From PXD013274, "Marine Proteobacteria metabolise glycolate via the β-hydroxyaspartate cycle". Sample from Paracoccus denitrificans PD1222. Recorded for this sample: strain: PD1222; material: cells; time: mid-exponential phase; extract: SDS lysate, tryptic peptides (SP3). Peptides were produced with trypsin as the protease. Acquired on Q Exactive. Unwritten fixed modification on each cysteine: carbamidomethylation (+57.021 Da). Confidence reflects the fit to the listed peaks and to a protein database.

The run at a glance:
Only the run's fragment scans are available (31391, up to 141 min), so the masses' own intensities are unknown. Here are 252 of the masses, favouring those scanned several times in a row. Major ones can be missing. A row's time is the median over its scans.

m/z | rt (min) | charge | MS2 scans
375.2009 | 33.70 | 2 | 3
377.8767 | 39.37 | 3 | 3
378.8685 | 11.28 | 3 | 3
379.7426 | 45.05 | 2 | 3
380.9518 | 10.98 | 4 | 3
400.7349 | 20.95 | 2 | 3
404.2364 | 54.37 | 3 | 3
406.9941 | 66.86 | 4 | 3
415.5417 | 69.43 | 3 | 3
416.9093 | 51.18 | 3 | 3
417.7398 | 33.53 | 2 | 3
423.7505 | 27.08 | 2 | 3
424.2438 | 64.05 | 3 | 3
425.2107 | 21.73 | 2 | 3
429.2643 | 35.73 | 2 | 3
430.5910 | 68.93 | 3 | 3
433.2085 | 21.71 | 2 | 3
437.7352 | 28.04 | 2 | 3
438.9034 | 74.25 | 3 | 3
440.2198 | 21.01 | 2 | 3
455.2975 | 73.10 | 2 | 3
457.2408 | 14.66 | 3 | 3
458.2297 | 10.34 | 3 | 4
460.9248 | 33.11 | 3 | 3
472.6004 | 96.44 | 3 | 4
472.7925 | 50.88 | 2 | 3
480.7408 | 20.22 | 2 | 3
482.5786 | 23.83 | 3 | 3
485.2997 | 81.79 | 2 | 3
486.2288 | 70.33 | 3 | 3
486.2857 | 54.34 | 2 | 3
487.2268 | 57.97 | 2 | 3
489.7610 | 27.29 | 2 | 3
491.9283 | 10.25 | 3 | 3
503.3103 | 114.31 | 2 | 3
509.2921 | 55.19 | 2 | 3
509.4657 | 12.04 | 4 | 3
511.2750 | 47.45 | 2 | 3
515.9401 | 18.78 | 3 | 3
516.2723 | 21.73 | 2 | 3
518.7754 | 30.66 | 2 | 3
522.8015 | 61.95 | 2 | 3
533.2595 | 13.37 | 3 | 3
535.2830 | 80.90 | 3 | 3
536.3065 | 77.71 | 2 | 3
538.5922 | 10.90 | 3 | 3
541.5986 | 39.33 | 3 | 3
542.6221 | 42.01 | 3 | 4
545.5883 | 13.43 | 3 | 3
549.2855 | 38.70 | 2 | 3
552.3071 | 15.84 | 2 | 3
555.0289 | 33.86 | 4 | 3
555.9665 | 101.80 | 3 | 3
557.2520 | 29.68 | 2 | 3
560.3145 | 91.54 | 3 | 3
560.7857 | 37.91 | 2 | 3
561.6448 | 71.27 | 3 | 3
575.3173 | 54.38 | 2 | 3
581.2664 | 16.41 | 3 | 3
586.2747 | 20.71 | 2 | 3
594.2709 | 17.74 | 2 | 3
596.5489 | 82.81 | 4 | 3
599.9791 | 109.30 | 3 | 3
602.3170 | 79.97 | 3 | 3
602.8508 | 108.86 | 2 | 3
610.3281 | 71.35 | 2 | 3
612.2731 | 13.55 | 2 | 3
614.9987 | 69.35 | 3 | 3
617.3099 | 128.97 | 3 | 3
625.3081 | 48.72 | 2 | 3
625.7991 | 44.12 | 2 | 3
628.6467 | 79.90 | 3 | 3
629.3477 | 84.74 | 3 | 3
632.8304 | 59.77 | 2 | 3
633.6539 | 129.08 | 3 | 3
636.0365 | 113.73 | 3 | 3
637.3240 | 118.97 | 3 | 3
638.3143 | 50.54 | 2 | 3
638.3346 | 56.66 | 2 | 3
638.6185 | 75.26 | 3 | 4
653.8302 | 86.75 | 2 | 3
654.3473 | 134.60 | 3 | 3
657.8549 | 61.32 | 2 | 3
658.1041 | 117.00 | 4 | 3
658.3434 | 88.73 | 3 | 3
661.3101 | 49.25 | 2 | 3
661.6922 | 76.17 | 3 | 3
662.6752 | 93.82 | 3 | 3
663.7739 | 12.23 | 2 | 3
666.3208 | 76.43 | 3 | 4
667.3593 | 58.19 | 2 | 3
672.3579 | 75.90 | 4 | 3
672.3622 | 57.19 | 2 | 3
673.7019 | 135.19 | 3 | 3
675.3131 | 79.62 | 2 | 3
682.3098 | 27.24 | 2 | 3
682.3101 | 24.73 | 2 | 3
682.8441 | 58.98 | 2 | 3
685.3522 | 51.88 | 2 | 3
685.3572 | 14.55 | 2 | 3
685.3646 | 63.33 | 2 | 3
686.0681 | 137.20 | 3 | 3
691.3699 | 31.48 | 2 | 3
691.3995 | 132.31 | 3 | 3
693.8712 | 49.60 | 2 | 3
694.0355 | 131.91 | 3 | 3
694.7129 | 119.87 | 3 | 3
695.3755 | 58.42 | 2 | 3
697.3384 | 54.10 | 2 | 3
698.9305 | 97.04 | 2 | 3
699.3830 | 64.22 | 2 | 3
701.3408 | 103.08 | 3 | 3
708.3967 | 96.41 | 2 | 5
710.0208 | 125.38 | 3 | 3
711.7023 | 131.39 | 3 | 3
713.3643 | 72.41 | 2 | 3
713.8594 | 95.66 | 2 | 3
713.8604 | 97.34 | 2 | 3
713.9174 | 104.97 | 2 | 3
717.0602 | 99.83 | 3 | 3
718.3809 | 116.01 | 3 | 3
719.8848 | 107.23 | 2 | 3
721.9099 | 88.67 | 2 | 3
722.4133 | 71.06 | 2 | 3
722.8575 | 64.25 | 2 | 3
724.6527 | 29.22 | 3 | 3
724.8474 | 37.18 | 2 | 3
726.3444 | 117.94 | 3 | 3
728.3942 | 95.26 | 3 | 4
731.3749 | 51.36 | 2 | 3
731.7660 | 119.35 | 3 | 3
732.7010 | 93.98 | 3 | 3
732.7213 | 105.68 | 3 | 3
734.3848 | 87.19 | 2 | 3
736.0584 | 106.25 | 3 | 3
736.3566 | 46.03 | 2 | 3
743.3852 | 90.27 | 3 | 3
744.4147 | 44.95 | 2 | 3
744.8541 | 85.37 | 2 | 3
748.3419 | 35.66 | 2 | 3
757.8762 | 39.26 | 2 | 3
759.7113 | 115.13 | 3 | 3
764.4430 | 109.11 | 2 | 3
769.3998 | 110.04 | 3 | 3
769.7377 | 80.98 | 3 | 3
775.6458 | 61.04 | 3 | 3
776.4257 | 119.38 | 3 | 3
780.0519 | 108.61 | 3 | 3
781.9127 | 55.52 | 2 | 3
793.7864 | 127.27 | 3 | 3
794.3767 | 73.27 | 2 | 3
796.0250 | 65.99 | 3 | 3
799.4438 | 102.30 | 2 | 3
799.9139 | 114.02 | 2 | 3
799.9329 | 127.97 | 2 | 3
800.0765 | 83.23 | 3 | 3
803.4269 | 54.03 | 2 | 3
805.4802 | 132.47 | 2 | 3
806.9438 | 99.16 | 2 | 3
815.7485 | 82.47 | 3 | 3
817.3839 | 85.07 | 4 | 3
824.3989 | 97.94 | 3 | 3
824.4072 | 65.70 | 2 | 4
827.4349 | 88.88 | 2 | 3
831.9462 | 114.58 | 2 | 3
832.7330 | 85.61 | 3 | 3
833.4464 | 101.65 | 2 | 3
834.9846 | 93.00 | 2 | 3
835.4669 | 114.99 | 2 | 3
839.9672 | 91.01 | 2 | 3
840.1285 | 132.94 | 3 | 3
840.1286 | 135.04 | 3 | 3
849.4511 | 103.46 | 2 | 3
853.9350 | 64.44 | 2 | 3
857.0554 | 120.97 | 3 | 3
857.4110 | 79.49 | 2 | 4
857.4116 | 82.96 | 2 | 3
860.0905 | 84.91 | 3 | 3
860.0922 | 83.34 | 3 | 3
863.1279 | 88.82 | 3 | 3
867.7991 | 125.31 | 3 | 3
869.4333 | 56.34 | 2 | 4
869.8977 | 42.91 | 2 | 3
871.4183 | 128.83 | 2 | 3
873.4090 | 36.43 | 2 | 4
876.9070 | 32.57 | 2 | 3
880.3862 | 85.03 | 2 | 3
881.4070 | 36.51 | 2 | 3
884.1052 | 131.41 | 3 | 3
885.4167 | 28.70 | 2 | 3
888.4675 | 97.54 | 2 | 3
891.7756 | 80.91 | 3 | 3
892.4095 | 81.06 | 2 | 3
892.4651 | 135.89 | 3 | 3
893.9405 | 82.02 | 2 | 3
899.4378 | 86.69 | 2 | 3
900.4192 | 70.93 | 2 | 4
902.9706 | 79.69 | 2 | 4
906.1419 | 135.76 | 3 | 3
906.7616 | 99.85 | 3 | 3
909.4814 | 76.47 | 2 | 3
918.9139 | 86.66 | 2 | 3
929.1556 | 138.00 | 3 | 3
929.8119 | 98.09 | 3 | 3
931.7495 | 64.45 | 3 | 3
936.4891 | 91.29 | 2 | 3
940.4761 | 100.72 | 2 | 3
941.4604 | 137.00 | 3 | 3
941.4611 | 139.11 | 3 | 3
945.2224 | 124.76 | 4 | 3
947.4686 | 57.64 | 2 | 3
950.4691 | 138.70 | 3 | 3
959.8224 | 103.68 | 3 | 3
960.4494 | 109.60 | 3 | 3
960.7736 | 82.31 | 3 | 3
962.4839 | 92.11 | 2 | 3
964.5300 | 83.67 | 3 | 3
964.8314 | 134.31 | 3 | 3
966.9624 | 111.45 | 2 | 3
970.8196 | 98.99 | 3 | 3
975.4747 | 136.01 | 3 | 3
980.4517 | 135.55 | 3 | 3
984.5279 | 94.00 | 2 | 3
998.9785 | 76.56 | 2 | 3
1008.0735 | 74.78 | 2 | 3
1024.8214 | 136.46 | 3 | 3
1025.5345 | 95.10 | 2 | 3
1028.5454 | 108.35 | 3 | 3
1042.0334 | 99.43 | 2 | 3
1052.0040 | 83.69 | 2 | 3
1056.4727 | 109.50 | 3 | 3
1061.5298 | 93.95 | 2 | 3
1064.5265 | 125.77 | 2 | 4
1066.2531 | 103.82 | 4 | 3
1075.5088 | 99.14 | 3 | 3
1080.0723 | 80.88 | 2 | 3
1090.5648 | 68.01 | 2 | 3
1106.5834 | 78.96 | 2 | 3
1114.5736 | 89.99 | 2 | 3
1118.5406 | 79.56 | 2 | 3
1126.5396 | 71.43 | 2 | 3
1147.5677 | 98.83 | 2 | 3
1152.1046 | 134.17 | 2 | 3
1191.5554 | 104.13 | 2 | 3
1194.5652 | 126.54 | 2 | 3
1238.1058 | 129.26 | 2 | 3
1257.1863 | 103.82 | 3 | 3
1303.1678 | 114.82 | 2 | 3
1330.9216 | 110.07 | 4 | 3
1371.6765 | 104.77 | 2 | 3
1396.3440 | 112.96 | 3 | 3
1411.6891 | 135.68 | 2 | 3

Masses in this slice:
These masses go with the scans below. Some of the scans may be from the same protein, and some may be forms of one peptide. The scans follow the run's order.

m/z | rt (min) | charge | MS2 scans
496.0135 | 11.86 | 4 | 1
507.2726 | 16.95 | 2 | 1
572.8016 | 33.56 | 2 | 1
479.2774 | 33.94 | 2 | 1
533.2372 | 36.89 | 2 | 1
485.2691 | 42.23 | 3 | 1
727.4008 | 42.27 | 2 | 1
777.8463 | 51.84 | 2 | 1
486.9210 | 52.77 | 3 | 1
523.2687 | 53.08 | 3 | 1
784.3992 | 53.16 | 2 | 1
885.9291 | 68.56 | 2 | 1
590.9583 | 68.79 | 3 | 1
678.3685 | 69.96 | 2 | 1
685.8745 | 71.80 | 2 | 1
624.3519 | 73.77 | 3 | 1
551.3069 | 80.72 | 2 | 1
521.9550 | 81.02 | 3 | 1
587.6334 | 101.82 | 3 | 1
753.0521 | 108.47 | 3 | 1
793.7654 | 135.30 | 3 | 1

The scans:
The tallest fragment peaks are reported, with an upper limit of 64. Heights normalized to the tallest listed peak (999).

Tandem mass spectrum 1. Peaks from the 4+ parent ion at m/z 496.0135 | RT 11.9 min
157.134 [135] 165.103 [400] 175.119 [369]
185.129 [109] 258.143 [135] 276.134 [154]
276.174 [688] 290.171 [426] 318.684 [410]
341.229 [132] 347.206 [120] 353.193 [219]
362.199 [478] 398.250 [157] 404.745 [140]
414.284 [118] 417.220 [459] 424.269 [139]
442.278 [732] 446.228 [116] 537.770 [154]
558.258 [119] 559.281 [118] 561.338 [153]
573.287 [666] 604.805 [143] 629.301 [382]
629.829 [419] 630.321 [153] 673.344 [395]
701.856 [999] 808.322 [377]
Annotated peaks:
- y1, 175.119
- y3, 417.220
- y5, 629.301
- y9++, 537.770
- y10++, 573.287
- y11++, 629.829
- y12++, 673.344
- y13++, 701.856
- b3, 341.229
- b4, 442.278
- b5++, 290.171
- b6++, 318.684
- b7++, 362.199
- b4-H2O, 424.269
- b7-H2O++, 353.193
- a4, 414.284
- AL-CO internal, 157.134
- AL internal, 185.129
- GSI internal, 258.143
Match: RALTHGSIASTTRPDNQR
How sure: 99%

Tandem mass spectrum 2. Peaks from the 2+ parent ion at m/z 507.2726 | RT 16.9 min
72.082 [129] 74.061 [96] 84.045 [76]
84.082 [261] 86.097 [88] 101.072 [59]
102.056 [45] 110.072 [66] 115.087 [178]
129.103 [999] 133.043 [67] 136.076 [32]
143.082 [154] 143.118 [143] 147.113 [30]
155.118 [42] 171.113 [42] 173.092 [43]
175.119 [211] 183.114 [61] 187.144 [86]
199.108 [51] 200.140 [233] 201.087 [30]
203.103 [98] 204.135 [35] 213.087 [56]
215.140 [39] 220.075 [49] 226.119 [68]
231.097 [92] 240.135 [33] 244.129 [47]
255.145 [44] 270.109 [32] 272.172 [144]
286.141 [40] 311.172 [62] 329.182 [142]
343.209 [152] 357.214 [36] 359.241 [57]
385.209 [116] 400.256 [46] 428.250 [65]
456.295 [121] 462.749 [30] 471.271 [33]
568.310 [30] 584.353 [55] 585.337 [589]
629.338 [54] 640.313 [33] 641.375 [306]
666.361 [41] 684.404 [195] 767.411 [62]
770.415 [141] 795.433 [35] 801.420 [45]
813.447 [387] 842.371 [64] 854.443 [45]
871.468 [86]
Annotated peaks:
- y1, 175.119
- y2, 272.172
- y3, 343.209
- y4, 456.295
- y5, 584.353
- y6, 641.375
- y7, 770.415
- y8, 871.468
- b2, 143.082
- b3, 244.129
- y2-NH3, 255.145
- y8-NH3, 854.443
- y9-H2O++, 462.749
- b3-H2O, 226.119
- a2, 115.087
- Imm-T, 74.061
- Imm-E-H2O, 84.045
- Imm-L/I, 86.097
- Imm-Q, 101.072
- Imm-E, 102.056
Match: AATEGQLAPR
How sure: 99%
Likely interfering peptide: AKEVPEAIR, charge 2, m/z 506.79; its peaks: b2 200.140, b3 329.182, y3 359.241, b4 428.250, y5 585.337, y6 684.404, y7 813.447

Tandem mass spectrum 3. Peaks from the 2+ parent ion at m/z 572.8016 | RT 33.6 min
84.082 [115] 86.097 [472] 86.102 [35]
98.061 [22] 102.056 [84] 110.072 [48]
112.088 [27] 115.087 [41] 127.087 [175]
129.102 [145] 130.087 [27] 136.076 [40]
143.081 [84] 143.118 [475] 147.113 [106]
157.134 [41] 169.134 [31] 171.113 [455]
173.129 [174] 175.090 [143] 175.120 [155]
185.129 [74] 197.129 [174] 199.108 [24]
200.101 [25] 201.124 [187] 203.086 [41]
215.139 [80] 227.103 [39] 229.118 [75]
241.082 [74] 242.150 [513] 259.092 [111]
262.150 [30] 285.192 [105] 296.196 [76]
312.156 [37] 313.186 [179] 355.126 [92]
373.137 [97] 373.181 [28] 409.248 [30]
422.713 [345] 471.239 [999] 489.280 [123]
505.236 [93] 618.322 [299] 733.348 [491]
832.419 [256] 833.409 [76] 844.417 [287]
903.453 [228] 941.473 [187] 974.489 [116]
Annotated peaks:
- y1, 175.120
- y2, 262.150
- y4, 489.280
- y5, 618.322
- y6, 733.348
- y7, 832.419
- y8, 903.453
- y9, 974.489
- b2, 171.113
- b3, 242.150
- b4, 313.186
- y3-NH3, 373.181
- a2, 143.118
- a4, 285.192
- AA-CO internal, 115.087
- AA internal, 143.081
- LA-CO internal, 157.134
- LA internal, 185.129
- EV-CO internal, 201.124
- EV internal, 229.118
- Imm-L/I, 86.097
- Imm-E, 102.056
- Imm-R-NH3, 112.088
Match: GLAAVDEVQSR
How sure: 99%

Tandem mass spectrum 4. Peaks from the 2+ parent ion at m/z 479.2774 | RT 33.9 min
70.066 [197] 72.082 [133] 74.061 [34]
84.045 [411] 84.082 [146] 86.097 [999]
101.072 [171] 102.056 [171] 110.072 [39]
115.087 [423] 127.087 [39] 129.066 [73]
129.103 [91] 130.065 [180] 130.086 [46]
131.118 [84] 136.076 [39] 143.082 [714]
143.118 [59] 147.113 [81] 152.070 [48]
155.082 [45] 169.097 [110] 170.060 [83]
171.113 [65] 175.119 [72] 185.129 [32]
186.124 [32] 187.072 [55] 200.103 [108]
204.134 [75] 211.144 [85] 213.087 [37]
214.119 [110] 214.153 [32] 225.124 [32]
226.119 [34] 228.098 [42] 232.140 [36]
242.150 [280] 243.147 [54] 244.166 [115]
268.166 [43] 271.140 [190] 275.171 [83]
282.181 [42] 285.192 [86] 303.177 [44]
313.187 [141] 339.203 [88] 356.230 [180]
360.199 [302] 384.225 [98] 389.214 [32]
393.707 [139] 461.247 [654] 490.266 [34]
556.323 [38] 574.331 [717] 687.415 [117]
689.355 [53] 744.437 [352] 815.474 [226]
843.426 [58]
Annotated peaks:
- y1, 175.119
- y2, 232.140
- y3, 303.177
- y4, 360.199
- y5, 461.247
- y6, 574.331
- y7, 687.415
- y8, 744.437
- y9, 815.474
- b2, 143.082
- b3, 214.119
- b4, 271.140
- b5, 384.225
- y6-H2O, 556.323
- a2, 115.087
- a3, 186.124
- a4, 243.147
- a5, 356.230
- AG-CO internal, 101.072
- AG internal, 129.066
- GL-CO internal, 143.118
- GL internal, 171.113
- AAG internal, 200.103
- AGL internal, 242.150
- AAGL internal, 313.187
- Imm-T, 74.061
- Imm-L/I, 86.097
Match: AAAGLLTGAGR
How sure: 99%

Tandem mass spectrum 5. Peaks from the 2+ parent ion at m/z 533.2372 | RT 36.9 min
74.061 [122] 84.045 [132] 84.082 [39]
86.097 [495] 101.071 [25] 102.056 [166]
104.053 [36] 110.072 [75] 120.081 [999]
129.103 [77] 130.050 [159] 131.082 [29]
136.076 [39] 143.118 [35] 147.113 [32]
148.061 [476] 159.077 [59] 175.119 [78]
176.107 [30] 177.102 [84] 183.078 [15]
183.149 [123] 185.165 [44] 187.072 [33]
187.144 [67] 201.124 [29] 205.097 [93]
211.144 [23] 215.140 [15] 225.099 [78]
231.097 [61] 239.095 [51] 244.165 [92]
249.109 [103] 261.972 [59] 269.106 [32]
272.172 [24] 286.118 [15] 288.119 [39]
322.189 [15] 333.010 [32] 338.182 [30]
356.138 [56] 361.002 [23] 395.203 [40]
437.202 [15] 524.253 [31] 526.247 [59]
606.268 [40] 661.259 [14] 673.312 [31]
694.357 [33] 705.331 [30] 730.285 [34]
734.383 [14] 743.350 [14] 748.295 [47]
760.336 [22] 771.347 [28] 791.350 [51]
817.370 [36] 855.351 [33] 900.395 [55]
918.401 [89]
Annotated peaks:
- y1, 148.061
- y2, 249.109
- y6, 661.259
- y7, 748.295
- b2, 205.097
- b6, 673.312
- b7, 760.336
- b8, 817.370
- b9, 918.401
- y1-H2O, 130.050
- y2-H2O, 231.097
- y3-H2O, 288.119
- y7-H2O, 730.285
- b5-H2O, 524.253
- b9-H2O, 900.395
- a2, 177.102
- GT-CO internal, 131.082
- GT internal, 159.077
- IS internal, 201.124
- SH internal, 225.099
- HM internal, 269.106
- ISH internal, 338.182
- SHM internal, 356.138
- GISH internal, 395.203
- Imm-T, 74.061
- Imm-E-H2O, 84.045
- Imm-L/I, 86.097
- Imm-E, 102.056
- Imm-M, 104.053
- Imm-H, 110.072
- Imm-F, 120.081
Match: FGISHMSGTE
How sure: 99%

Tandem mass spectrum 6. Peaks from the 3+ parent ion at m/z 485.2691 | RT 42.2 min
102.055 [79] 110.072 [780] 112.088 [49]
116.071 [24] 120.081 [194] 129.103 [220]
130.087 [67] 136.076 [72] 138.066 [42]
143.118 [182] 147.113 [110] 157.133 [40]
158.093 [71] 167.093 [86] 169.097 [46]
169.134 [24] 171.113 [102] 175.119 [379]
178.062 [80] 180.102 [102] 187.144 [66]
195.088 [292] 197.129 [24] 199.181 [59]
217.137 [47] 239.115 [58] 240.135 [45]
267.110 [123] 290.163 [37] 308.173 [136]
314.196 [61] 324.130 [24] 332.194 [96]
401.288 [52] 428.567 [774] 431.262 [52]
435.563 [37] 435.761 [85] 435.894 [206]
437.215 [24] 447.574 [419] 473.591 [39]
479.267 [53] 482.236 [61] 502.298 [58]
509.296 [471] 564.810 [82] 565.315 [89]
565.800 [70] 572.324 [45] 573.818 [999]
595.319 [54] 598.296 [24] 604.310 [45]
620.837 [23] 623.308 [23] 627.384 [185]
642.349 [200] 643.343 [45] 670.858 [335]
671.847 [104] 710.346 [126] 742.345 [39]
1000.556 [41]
Annotated peaks:
- y1, 175.119
- y3, 401.288
- y5, 627.384
- y5++, 314.196
- y7++, 435.761
- y8++, 509.296
- y9++, 573.818
- y10++, 642.349
- y10+++, 428.567
- y11++, 670.858
- y11+++, 447.574
- b2, 171.113
- b3, 308.173
- b4, 437.215
- y1-NH3, 158.093
- y8-NH3, 1000.556
- y9-H2O++, 564.810
- b3-H2O, 290.163
- a2, 143.118
- prec-H2O+++, 479.267
- GH-CO internal, 167.093
- GH internal, 195.088
- HE-CO internal, 239.115
- HE internal, 267.110
- GHE internal, 324.130
- Imm-E, 102.055
- Imm-H, 110.072
- Imm-R-NH3, 112.088
- Imm-F, 120.081
- y9-H2O++ M+1, 565.315
Match: LGHEFSRPELLR
How sure: 99%

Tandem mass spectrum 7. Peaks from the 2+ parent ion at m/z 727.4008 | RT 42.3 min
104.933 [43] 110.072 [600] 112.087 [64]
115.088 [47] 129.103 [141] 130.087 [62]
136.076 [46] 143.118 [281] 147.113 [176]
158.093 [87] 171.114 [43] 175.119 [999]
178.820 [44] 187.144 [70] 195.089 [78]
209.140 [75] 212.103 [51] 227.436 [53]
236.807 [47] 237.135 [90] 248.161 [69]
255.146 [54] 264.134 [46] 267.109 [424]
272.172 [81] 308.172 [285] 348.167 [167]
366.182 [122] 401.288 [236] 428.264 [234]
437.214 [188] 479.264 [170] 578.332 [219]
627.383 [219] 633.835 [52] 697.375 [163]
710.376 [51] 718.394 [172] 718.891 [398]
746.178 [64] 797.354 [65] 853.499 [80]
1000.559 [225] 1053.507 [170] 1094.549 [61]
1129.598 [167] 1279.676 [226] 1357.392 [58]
Same neutral mass as scan 6, at another charge and at about the same time. Shared peaks include that scan's b2, b3, b4, y1, y3 and y5.
Annotated peaks:
- y1, 175.119
- y3, 401.288
- y5, 627.383
- b2, 171.114
- b3, 308.172
- b4, 437.214
- b9, 1053.507
- b11, 1279.676
- y1-NH3, 158.093
- y7-NH3, 853.499
- y8-NH3, 1000.559
- y9-NH3, 1129.598
- y10-NH3++, 633.835
- a2, 143.118
- prec-H2O++, 718.394
- prec-NH3++, 718.891
- GH internal, 195.089
- HE internal, 267.109
- Imm-H, 110.072
- Imm-R-NH3, 112.087
Match: LGHEFSRPELLR
How sure: 99%

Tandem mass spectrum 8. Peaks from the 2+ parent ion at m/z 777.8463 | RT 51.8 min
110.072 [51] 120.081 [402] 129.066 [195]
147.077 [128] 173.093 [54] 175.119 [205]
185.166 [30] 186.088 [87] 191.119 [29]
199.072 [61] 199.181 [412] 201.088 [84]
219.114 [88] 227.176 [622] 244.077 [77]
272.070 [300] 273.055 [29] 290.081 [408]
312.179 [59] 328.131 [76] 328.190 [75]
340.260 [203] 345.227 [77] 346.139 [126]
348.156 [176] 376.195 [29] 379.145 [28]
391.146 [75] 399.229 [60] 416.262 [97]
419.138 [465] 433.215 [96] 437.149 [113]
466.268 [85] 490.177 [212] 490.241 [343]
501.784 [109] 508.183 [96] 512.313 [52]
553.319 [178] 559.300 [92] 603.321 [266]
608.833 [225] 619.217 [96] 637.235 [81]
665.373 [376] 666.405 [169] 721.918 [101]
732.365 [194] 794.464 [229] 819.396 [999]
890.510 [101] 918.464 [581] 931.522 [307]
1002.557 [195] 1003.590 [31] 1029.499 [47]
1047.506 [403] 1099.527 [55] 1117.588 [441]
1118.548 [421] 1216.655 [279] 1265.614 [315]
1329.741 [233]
Annotated peaks:
- y1, 175.119
- y3, 376.195
- y4, 433.215
- y5, 490.241
- y6, 603.321
- y7, 732.365
- y8, 819.396
- y9, 918.464
- y10, 1047.506
- y11, 1118.548
- y12, 1265.614
- b2, 290.081
- b3, 437.149
- b4, 508.183
- b5, 637.235
- y10-H2O, 1029.499
- b2-H2O, 272.070
- b3-H2O, 419.138
- b4-H2O, 490.177
- b5-H2O, 619.217
- AE-CO internal, 173.093
- FA-CO internal, 191.119
- AE internal, 201.088
- FA internal, 219.114
- FAE internal, 348.156
- CFA internal, 379.145
- Imm-F, 120.081
Match: ECFAEVSELGGNSR
How sure: 99%
Likely interfering peptide: IIIVDAHQIHAGIR, charge 2, m/z 778.46; its peaks: b2 227.176, b3 340.260, y3 345.227, y4 416.262, y5 553.319, y6 666.405, y7 794.464, b8 890.510, y8 931.522, y9 1002.557, b9 1003.590, y10 1117.588, y11 1216.655, y12 1329.741

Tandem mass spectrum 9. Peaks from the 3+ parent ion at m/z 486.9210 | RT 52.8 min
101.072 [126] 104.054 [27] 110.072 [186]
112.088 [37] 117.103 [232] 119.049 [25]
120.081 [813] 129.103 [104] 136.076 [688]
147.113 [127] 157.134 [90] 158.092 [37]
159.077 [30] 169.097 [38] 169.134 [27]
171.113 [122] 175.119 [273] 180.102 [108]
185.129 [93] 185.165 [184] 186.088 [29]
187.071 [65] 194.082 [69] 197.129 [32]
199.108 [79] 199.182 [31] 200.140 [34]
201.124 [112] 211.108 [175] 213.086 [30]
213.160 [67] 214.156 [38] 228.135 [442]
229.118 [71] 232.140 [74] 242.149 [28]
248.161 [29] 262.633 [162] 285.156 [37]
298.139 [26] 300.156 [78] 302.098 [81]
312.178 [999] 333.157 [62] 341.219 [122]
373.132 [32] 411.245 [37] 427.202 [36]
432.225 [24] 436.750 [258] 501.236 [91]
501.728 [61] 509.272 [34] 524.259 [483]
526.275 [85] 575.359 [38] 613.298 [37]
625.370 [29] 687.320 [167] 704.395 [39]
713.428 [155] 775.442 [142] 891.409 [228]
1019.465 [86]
Annotated peaks:
- y1, 175.119
- y2, 312.178
- y3, 427.202
- y4, 524.259
- y4++, 262.633
- y5, 687.320
- y7, 891.409
- y8, 1019.465
- b2, 228.135
- b3, 341.219
- b6, 625.370
- y1-NH3, 158.092
- y8-H2O++, 501.236
- y8-NH3++, 501.728
- b2-NH3, 211.108
- a2, 200.140
- IV-CO internal, 185.165
- QG internal, 186.088
- PD internal, 213.086
- IV internal, 213.160
- QI-CO internal, 214.156
- QI internal, 242.149
- VQG internal, 285.156
- QGF internal, 333.157
- VQGF internal, 432.225
- Imm-Q, 101.072
- Imm-H, 110.072
- Imm-R-NH3, 112.088
- Imm-F, 120.081
- Imm-Y, 136.076
Match: VQIVQGFYPDHR
How sure: 99%

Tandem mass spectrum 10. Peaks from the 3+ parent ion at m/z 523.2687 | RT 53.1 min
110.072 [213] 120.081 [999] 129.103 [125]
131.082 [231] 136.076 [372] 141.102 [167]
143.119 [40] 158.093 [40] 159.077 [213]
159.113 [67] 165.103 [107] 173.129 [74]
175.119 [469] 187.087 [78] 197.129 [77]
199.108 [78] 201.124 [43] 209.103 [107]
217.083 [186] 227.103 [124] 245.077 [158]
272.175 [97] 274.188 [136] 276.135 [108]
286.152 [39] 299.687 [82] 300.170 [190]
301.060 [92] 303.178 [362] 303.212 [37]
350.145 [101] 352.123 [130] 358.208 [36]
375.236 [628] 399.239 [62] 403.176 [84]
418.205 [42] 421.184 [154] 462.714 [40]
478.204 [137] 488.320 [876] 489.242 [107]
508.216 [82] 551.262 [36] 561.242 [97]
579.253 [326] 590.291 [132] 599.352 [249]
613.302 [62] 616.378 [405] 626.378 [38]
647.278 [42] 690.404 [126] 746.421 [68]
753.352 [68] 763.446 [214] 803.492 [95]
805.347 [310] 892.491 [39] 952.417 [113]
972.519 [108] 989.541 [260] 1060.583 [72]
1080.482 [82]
Annotated peaks:
- y1, 175.119
- y2, 274.188
- y3, 375.236
- y4, 488.320
- y5, 616.378
- y6, 763.446
- y7, 892.491
- y8, 989.541
- y9, 1060.583
- b2, 159.077
- b5, 508.216
- b6, 579.253
- b8, 805.347
- b8++, 403.176
- b9, 952.417
- b10, 1080.482
- y1-NH3, 158.093
- y3-NH3, 358.208
- y5-NH3, 599.352
- y5-H2O++, 299.687
- y6-NH3, 746.421
- y8-NH3, 972.519
- b6-H2O, 561.242
- a2, 131.082
- a6, 551.262
- TV-CO internal, 173.129
- PE-CO internal, 199.108
- TV internal, 201.124
- HA internal, 209.103
- PE internal, 227.103
- FQ internal, 276.135
- PDH internal, 350.145
- PDHA internal, 421.184
- PDHAPE internal, 647.278
- Imm-H, 110.072
- Imm-F, 120.081
Match: TGPDHAPEFQITVR
How sure: 99%

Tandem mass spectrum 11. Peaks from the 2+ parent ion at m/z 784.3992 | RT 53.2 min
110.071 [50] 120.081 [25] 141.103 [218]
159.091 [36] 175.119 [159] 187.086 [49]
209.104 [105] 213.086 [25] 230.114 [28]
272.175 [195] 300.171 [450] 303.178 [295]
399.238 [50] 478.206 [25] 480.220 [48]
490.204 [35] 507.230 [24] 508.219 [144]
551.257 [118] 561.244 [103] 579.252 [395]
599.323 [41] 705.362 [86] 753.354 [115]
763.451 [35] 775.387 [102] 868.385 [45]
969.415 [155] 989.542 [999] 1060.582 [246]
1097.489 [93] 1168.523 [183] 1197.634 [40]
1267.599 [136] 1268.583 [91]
The same neutral mass as scan 10, at another charge and at about the same time. Shared peaks include scan 10's b5, b6, y1, y6, y8 and y9.
Annotated peaks:
- y1, 175.119
- y6, 763.451
- y8, 989.542
- y9, 1060.582
- y10, 1197.634
- y10++, 599.323
- y12++, 705.362
- b5, 508.219
- b6, 579.252
- b5-H2O, 490.204
- b6-H2O, 561.244
- a5, 480.220
- a6, 551.257
- prec-H2O++, 775.387
- HA internal, 209.104
- PD internal, 213.086
- Imm-H, 110.071
- Imm-F, 120.081
Match: TGPDHAPEFQITVR
How sure: 90%
Likely interfering peptide: LWVAQTDYTADQR, charge 2, m/z 783.88; its peaks: b2 300.171, y2 303.178, b3 399.238, y6 753.354, y7 868.385, y9 1097.489, y10 1168.523, y11 1267.599

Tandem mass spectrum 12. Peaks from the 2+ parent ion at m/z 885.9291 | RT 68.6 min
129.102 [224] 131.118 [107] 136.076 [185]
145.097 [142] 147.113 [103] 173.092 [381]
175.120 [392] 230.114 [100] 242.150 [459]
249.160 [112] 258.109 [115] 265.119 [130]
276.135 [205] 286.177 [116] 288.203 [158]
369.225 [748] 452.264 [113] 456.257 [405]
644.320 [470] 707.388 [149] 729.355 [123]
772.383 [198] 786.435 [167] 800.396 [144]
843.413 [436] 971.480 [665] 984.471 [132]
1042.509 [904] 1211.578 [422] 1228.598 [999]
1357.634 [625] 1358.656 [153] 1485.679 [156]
Annotated peaks:
- y1, 175.120
- y3, 369.225
- y4, 456.257
- y6, 644.320
- y7, 772.383
- y8, 843.413
- y9, 971.480
- y10, 1042.509
- y11, 1228.598
- y12, 1357.634
- y13, 1485.679
- b2, 173.092
- b3, 286.177
- b6, 729.355
- b7, 800.396
- y11-NH3, 1211.578
- a2, 145.097
- QE-CO internal, 230.114
- LQ internal, 242.150
- QE internal, 258.109
Match: TALQEWAQAQGMSPPR
How sure: 90%

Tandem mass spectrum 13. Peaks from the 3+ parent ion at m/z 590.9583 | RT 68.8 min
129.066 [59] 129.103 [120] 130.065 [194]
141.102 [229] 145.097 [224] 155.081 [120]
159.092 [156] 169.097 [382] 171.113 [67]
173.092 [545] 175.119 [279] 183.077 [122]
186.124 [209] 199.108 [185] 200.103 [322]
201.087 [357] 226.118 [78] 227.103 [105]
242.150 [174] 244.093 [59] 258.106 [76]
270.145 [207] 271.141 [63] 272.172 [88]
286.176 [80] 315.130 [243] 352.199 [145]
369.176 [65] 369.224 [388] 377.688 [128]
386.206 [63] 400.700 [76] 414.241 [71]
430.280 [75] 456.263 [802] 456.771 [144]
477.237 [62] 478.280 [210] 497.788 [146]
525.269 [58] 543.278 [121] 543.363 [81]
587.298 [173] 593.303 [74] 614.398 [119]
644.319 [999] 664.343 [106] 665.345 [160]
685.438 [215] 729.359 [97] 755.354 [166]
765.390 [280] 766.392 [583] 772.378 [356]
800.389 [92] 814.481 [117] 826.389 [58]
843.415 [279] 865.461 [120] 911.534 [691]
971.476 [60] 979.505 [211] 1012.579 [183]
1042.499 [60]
Same neutral mass as scan 12, at another charge and at about the same time. The peaks in common include that scan's b6, b7, y1, y3, y6, y7, y8 and y9.
Annotated peaks:
- y1, 175.119
- y2, 272.172
- y3, 369.224
- y5, 587.298
- y6, 644.319
- y7, 772.378
- y8, 843.415
- y9, 971.476
- b2, 173.092
- b3, 286.176
- b5, 543.278
- b6, 729.359
- b7, 800.389
- y3-NH3, 352.199
- y7-NH3, 755.354
- y7-H2O++, 377.688
- y8-NH3, 826.389
- y9-H2O++, 477.237
- b2-H2O, 155.081
- b5-H2O, 525.269
- a2, 145.097
- AQ internal, 200.103
- LQ internal, 242.150
- AQA internal, 271.141
- Imm-W, 159.092
Match: TALQEWAQAQGMSPPR
How sure: 99%
Likely interfering peptide: APTPEAALAAIR, charge 2, m/z 590.84; its peaks: b2 169.097, b3 270.145, y4 430.280, y5 543.363, y6 614.398, y7 685.438, y8 814.481, y9 911.534, y10 1012.579

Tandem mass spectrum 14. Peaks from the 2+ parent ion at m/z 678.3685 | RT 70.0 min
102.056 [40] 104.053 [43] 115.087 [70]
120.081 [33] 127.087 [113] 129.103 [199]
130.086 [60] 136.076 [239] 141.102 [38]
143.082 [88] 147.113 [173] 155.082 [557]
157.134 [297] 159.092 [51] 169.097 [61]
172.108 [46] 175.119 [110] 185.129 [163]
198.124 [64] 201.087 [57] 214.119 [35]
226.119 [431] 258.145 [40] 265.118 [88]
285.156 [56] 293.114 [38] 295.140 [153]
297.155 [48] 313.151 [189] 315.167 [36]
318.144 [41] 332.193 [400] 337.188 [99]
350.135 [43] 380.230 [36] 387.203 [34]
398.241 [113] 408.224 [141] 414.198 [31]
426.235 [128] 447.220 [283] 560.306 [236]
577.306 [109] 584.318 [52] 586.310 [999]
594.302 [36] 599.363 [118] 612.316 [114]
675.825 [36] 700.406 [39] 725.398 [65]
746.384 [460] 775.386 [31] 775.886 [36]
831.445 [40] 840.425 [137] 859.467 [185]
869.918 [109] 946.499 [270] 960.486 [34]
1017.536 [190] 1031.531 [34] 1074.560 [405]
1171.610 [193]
Annotated peaks:
- y1, 147.113
- y3, 332.193
- y4, 447.220
- y5, 560.306
- y6, 746.384
- y7, 859.467
- y8, 946.499
- y9, 1017.536
- y10, 1074.560
- y11, 1171.610
- y11++, 586.310
- b2, 185.129
- y1-H2O, 129.103
- y1-NH3, 130.086
- y2-NH3, 258.145
- y3-NH3, 315.167
- y11-H2O++, 577.306
- a2, 157.134
- PG-CO internal, 127.087
- AP-CO internal, 141.102
- PG internal, 155.082
- AP internal, 169.097
- APG internal, 226.119
- APGA internal, 297.155
- PGAS internal, 313.151
- SLW internal, 387.203
- IDGQ internal, 414.198
- PGASL internal, 426.235
- PGASLW internal, 612.316
- Imm-W, 159.092
Match: LAPGASLWIDGQK
How sure: 99%

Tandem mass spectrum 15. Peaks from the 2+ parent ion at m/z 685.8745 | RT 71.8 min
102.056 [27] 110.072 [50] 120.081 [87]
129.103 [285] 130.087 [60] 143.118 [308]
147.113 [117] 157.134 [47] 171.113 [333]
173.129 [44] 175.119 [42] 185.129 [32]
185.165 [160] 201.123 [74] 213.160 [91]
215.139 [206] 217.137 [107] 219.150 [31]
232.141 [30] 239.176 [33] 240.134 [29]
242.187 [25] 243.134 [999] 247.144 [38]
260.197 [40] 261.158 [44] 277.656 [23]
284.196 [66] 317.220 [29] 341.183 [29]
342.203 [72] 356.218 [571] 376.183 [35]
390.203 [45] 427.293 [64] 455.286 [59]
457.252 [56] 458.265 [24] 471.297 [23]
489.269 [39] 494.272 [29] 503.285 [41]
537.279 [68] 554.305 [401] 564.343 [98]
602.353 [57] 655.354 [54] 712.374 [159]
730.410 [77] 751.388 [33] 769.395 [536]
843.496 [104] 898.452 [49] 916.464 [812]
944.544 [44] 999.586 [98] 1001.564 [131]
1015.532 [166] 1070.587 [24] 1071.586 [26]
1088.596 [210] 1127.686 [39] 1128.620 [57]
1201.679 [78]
Annotated peaks:
- y1, 175.119
- y2, 232.141
- y4, 457.252
- y5, 554.305
- y6, 655.354
- y7, 712.374
- y8, 769.395
- y9, 916.464
- y10, 1015.532
- y11, 1128.620
- b2, 243.134
- b3, 356.218
- b4, 455.286
- b5, 602.353
- y5-NH3, 537.279
- y8-H2O, 751.388
- y9-H2O, 898.452
- a2, 215.139
- a4, 427.293
- LV-CO internal, 185.165
- LV internal, 213.160
- VF-CO internal, 219.150
- VF internal, 247.144
- ELV internal, 342.203
- ELVF internal, 489.269
- Imm-E, 102.056
- Imm-F, 120.081
Match: LELVFGGTPPQGR
How sure: 99%

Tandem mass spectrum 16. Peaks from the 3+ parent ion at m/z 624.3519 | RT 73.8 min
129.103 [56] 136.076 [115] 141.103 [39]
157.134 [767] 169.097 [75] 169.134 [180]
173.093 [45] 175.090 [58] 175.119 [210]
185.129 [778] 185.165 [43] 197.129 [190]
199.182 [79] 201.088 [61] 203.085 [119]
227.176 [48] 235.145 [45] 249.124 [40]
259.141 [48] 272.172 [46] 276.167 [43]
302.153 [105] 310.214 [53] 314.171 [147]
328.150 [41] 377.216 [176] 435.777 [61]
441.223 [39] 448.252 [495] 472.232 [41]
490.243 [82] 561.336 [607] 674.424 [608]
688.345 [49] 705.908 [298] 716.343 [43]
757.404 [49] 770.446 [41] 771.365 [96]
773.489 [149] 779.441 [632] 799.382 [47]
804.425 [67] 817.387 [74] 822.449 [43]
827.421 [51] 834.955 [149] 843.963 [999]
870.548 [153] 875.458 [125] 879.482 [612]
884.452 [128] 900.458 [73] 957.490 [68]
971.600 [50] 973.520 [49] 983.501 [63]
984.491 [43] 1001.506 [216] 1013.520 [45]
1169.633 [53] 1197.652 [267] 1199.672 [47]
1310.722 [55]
Annotated peaks:
- y1, 175.119
- y2, 276.167
- y3, 377.216
- y4, 448.252
- y5, 561.336
- y6, 674.424
- y7, 773.489
- y8, 870.548
- y8++, 435.777
- y13++, 705.908
- y14++, 779.441
- y15++, 843.963
- y16++, 879.482
- b2, 185.129
- b3, 314.171
- b8, 900.458
- b9, 1001.506
- b12, 1310.722
- y2-NH3, 259.141
- y15-H2O++, 834.955
- b9-H2O, 983.501
- a2, 157.134
- PV-CO internal, 169.134
- AT internal, 173.093
- PV internal, 197.129
- LL-CO internal, 199.182
- AE internal, 201.088
- LL internal, 227.176
- PVL internal, 310.214
- PET internal, 328.150
- EFGR internal, 490.243
Match: LAEFGRPETPVLLATTR
How sure: 99%

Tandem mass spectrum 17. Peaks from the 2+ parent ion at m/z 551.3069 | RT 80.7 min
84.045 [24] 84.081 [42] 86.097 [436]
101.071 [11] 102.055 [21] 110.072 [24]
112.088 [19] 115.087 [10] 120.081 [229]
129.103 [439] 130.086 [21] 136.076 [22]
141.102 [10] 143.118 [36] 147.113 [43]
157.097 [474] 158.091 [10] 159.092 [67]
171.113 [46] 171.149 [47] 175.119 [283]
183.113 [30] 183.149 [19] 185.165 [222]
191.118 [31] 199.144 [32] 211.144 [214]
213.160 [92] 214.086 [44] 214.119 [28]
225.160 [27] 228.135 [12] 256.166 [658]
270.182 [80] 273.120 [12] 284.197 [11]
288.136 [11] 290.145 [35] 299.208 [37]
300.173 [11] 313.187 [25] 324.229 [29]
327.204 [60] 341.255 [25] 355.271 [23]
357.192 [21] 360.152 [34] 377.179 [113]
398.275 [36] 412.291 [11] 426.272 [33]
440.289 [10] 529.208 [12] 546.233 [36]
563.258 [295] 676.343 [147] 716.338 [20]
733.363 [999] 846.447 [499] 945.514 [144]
Annotated peaks:
- y1, 175.119
- y2, 290.145
- y3, 377.179
- y4, 563.258
- y5, 676.343
- y6, 733.363
- y7, 846.447
- y8, 945.514
- b2, 157.097
- b3, 256.166
- b5, 426.272
- y1-NH3, 158.091
- y2-NH3, 273.120
- y3-NH3, 360.152
- y4-NH3, 546.233
- y6-NH3, 716.338
- a2, 129.103
- a5, 398.275
- LG-CO internal, 143.118
- LG internal, 171.113
- VV-CO internal, 171.149
- VL-CO internal, 185.165
- VV internal, 199.144
- VL internal, 213.160
- VLG internal, 270.182
- LGL internal, 284.197
- LW internal, 300.173
- GLW internal, 357.192
- Imm-L/I, 86.097
- Imm-R-NH3, 112.088
- Imm-W, 159.092
Match: GVVLGLWSDR
How sure: 99%

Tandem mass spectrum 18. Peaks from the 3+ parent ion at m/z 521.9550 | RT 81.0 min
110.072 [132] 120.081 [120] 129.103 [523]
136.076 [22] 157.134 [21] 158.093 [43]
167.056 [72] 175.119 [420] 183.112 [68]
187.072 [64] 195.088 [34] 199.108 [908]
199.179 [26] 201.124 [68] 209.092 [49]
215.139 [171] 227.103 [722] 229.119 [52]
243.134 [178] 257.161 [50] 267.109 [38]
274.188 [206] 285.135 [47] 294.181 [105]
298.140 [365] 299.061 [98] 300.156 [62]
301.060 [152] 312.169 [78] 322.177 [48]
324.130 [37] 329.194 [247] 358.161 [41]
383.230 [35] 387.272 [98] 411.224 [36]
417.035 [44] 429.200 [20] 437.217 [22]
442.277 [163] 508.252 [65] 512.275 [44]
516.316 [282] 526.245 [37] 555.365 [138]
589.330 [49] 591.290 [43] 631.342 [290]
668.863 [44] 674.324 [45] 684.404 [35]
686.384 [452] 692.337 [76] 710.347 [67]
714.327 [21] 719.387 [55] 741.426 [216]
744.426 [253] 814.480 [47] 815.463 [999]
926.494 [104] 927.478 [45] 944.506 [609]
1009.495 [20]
Annotated peaks:
- y1, 175.119
- y3, 329.194
- y4, 442.277
- y5, 555.365
- y6, 684.404
- y7, 741.426
- b2, 195.088
- b3, 324.130
- b4, 437.217
- b5, 508.252
- b7, 710.347
- b10, 1009.495
- y1-NH3, 158.093
- y3-NH3, 312.169
- b6-H2O, 591.290
- b7-H2O, 692.337
- Imm-H, 110.072
Match: GHELATTIGELLPGR
How sure: 99%

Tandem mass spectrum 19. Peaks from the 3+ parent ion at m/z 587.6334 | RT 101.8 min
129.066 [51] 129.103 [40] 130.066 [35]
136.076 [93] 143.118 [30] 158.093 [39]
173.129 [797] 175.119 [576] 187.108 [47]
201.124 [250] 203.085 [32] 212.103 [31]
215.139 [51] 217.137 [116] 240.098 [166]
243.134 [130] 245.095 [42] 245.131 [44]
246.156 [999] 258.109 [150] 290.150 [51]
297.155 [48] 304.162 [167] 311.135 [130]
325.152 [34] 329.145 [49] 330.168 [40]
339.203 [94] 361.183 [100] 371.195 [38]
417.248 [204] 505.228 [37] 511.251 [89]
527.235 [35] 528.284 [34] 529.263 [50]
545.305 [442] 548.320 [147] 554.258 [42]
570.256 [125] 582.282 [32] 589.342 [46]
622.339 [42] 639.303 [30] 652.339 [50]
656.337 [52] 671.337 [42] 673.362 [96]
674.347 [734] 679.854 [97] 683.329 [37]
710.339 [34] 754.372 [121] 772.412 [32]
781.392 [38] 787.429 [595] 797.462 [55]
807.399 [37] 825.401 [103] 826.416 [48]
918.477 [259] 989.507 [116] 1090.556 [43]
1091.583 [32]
Annotated peaks:
- y1, 175.119
- y2, 304.162
- y3, 417.248
- y4, 545.305
- y5, 674.347
- y6, 787.429
- y7, 918.477
- y8, 989.507
- y9, 1090.556
- y12++, 652.339
- b2, 201.124
- b3, 330.168
- b5, 529.263
- b7, 671.337
- y1-NH3, 158.093
- y4-NH3, 528.284
- y5-H2O, 656.337
- b5-H2O, 511.251
- b8-H2O, 754.372
- a2, 173.129
- AM internal, 203.085
- IE-CO internal, 215.139
- ML-CO internal, 217.137
- EQ-H2O internal, 240.098
- IE internal, 243.134
- ML internal, 245.131
- EQ internal, 258.109
- EQA-H2O internal, 311.135
- EQA internal, 329.145
- IEQ internal, 371.195
Match: SIEQAAATAMLEQIER
How sure: 99%

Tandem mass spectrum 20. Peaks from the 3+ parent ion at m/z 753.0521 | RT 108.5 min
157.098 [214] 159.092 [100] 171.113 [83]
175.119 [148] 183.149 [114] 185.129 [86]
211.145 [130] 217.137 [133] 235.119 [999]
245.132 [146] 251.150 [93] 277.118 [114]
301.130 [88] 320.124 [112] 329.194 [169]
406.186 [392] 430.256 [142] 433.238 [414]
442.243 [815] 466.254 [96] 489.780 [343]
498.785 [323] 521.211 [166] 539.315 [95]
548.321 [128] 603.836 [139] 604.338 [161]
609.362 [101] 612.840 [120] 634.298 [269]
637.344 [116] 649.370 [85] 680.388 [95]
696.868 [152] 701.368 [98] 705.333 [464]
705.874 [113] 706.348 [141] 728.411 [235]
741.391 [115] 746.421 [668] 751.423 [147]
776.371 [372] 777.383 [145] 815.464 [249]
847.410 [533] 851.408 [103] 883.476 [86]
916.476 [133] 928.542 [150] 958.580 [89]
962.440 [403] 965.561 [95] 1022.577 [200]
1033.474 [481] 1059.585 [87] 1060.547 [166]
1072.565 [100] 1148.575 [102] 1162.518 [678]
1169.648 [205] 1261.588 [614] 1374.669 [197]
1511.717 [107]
Annotated peaks:
- y1, 175.119
- y3, 406.186
- y4, 521.211
- y5, 634.298
- y6, 705.333
- y7, 776.371
- y8, 847.410
- y9, 962.440
- y10, 1033.474
- y11, 1162.518
- y12, 1261.588
- y13, 1374.669
- y14, 1511.717
- y20++, 1060.547
- b2, 235.119
- b7, 746.421
- b8, 883.476
- b8++, 442.243
- b9++, 498.785
- b10++, 548.321
- b11++, 612.840
- b13++, 705.874
- b14++, 741.391
- b7-H2O, 728.411
- b8-H2O++, 433.238
- b9-H2O++, 489.780
- b10-H2O++, 539.315
- b11-H2O++, 603.836
- b13-H2O++, 696.868
- GV internal, 157.098
- AL internal, 185.129
- LH internal, 251.150
- PGVELL internal, 609.362
- b11-H2O++ M+1, 604.338
Match: HPGVELLHLVEADAAALDCAR
How sure: 99%

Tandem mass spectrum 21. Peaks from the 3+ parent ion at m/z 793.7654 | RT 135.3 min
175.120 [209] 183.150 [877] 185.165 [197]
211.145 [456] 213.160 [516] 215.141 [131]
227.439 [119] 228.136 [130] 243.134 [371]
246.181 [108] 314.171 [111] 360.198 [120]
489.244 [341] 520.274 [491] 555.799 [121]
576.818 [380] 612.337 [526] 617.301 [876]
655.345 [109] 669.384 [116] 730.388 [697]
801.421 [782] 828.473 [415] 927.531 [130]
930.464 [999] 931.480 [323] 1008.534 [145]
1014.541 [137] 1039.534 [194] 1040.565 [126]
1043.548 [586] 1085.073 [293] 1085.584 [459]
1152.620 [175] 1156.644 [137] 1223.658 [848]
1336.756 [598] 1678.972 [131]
Annotated peaks:
- y1, 175.120
- y3, 360.198
- y4, 489.244
- y5, 617.301
- y6, 730.388
- y7, 801.421
- y8, 930.464
- y9, 1043.548
- y10, 1156.644
- y19++, 1085.073
- b2, 211.145
- b9, 1039.534
- b9++, 520.274
- b10, 1152.620
- b10++, 576.818
- b11, 1223.658
- b11++, 612.337
- b12, 1336.756
- a2, 183.150
- EL-CO internal, 215.141
- EL internal, 243.134
- LEA internal, 314.171
Match: PISELDRLDIAILEALQENAR
How sure: 99%

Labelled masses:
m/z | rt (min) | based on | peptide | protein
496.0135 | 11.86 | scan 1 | RALTHGSIASTTRPDNQR | rnc
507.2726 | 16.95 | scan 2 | AATEGQLAPR | rnc
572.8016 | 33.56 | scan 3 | GLAAVDEVQSR | 16S rRNA m(2)G 1207 methyltransferase (A1B2V8)
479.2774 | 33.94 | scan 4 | AAAGLLTGAGR | 16S rRNA m(2)G 1207 methyltransferase (A1B2V8)
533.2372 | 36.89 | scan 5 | FGISHMSGTE | Cytidine deaminase (A1B471)
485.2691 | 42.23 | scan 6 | LGHEFSRPELLR | rnc
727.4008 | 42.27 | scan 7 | LGHEFSRPELLR | rnc
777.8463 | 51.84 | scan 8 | ECFAEVSELGGNSR | 16S rRNA m(2)G 1207 methyltransferase (A1B2V8)
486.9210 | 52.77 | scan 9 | VQIVQGFYPDHR | 16S rRNA m(2)G 1207 methyltransferase (A1B2V8)
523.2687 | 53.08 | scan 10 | TGPDHAPEFQITVR | rnc
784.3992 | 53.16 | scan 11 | TGPDHAPEFQITVR | rnc
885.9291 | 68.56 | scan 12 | TALQEWAQAQGMSPPR | rnc
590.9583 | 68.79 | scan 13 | TALQEWAQAQGMSPPR | rnc
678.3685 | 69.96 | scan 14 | LAPGASLWIDGQK | 16S rRNA m(2)G 1207 methyltransferase (A1B2V8)
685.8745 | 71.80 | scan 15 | LELVFGGTPPQGR | 16S rRNA m(2)G 1207 methyltransferase (A1B2V8)
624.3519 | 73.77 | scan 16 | LAEFGRPETPVLLATTR | Cytidine deaminase (A1B471)
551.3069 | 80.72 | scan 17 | GVVLGLWSDR | rnc
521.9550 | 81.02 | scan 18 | GHELATTIGELLPGR | Cytidine deaminase (A1B471)
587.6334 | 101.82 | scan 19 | SIEQAAATAMLEQIER | rnc
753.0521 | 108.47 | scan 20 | HPGVELLHLVEADAAALDCAR | 16S rRNA m(2)G 1207 methyltransferase (A1B2V8)
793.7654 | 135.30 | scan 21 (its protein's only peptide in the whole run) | PISELDRLDIAILEALQENAR | Transcriptional regulator, AsnC family (A1B225) (rests on one peptide)

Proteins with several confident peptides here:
- Scans 1, 2, 6, 7, 10, 11, 12, 13, 17 and 19: 7 peptides of Ribonuclease 3 (rnc, A1AZ39). These scans cover residues 26-55, 78-87, 150-159, 172-187, 194-207 and 224-239 of its 241 residues.
- Scans 3, 4, 8, 9, 14, 15 and 20: 7 peptides of 16S rRNA m(2)G 1207 methyltransferase (Pden_1755, A1B2V8). These scans cover residues 6-18, 38-49, 91-103, 116-126, 205-225, 275-285 and 302-315 of its 344 residues.
- Scans 5, 16 and 18: 3 peptides of Cytidine deaminase (Pden_2223, A1B471). These scans cover residues 90-131 of its 131 residues.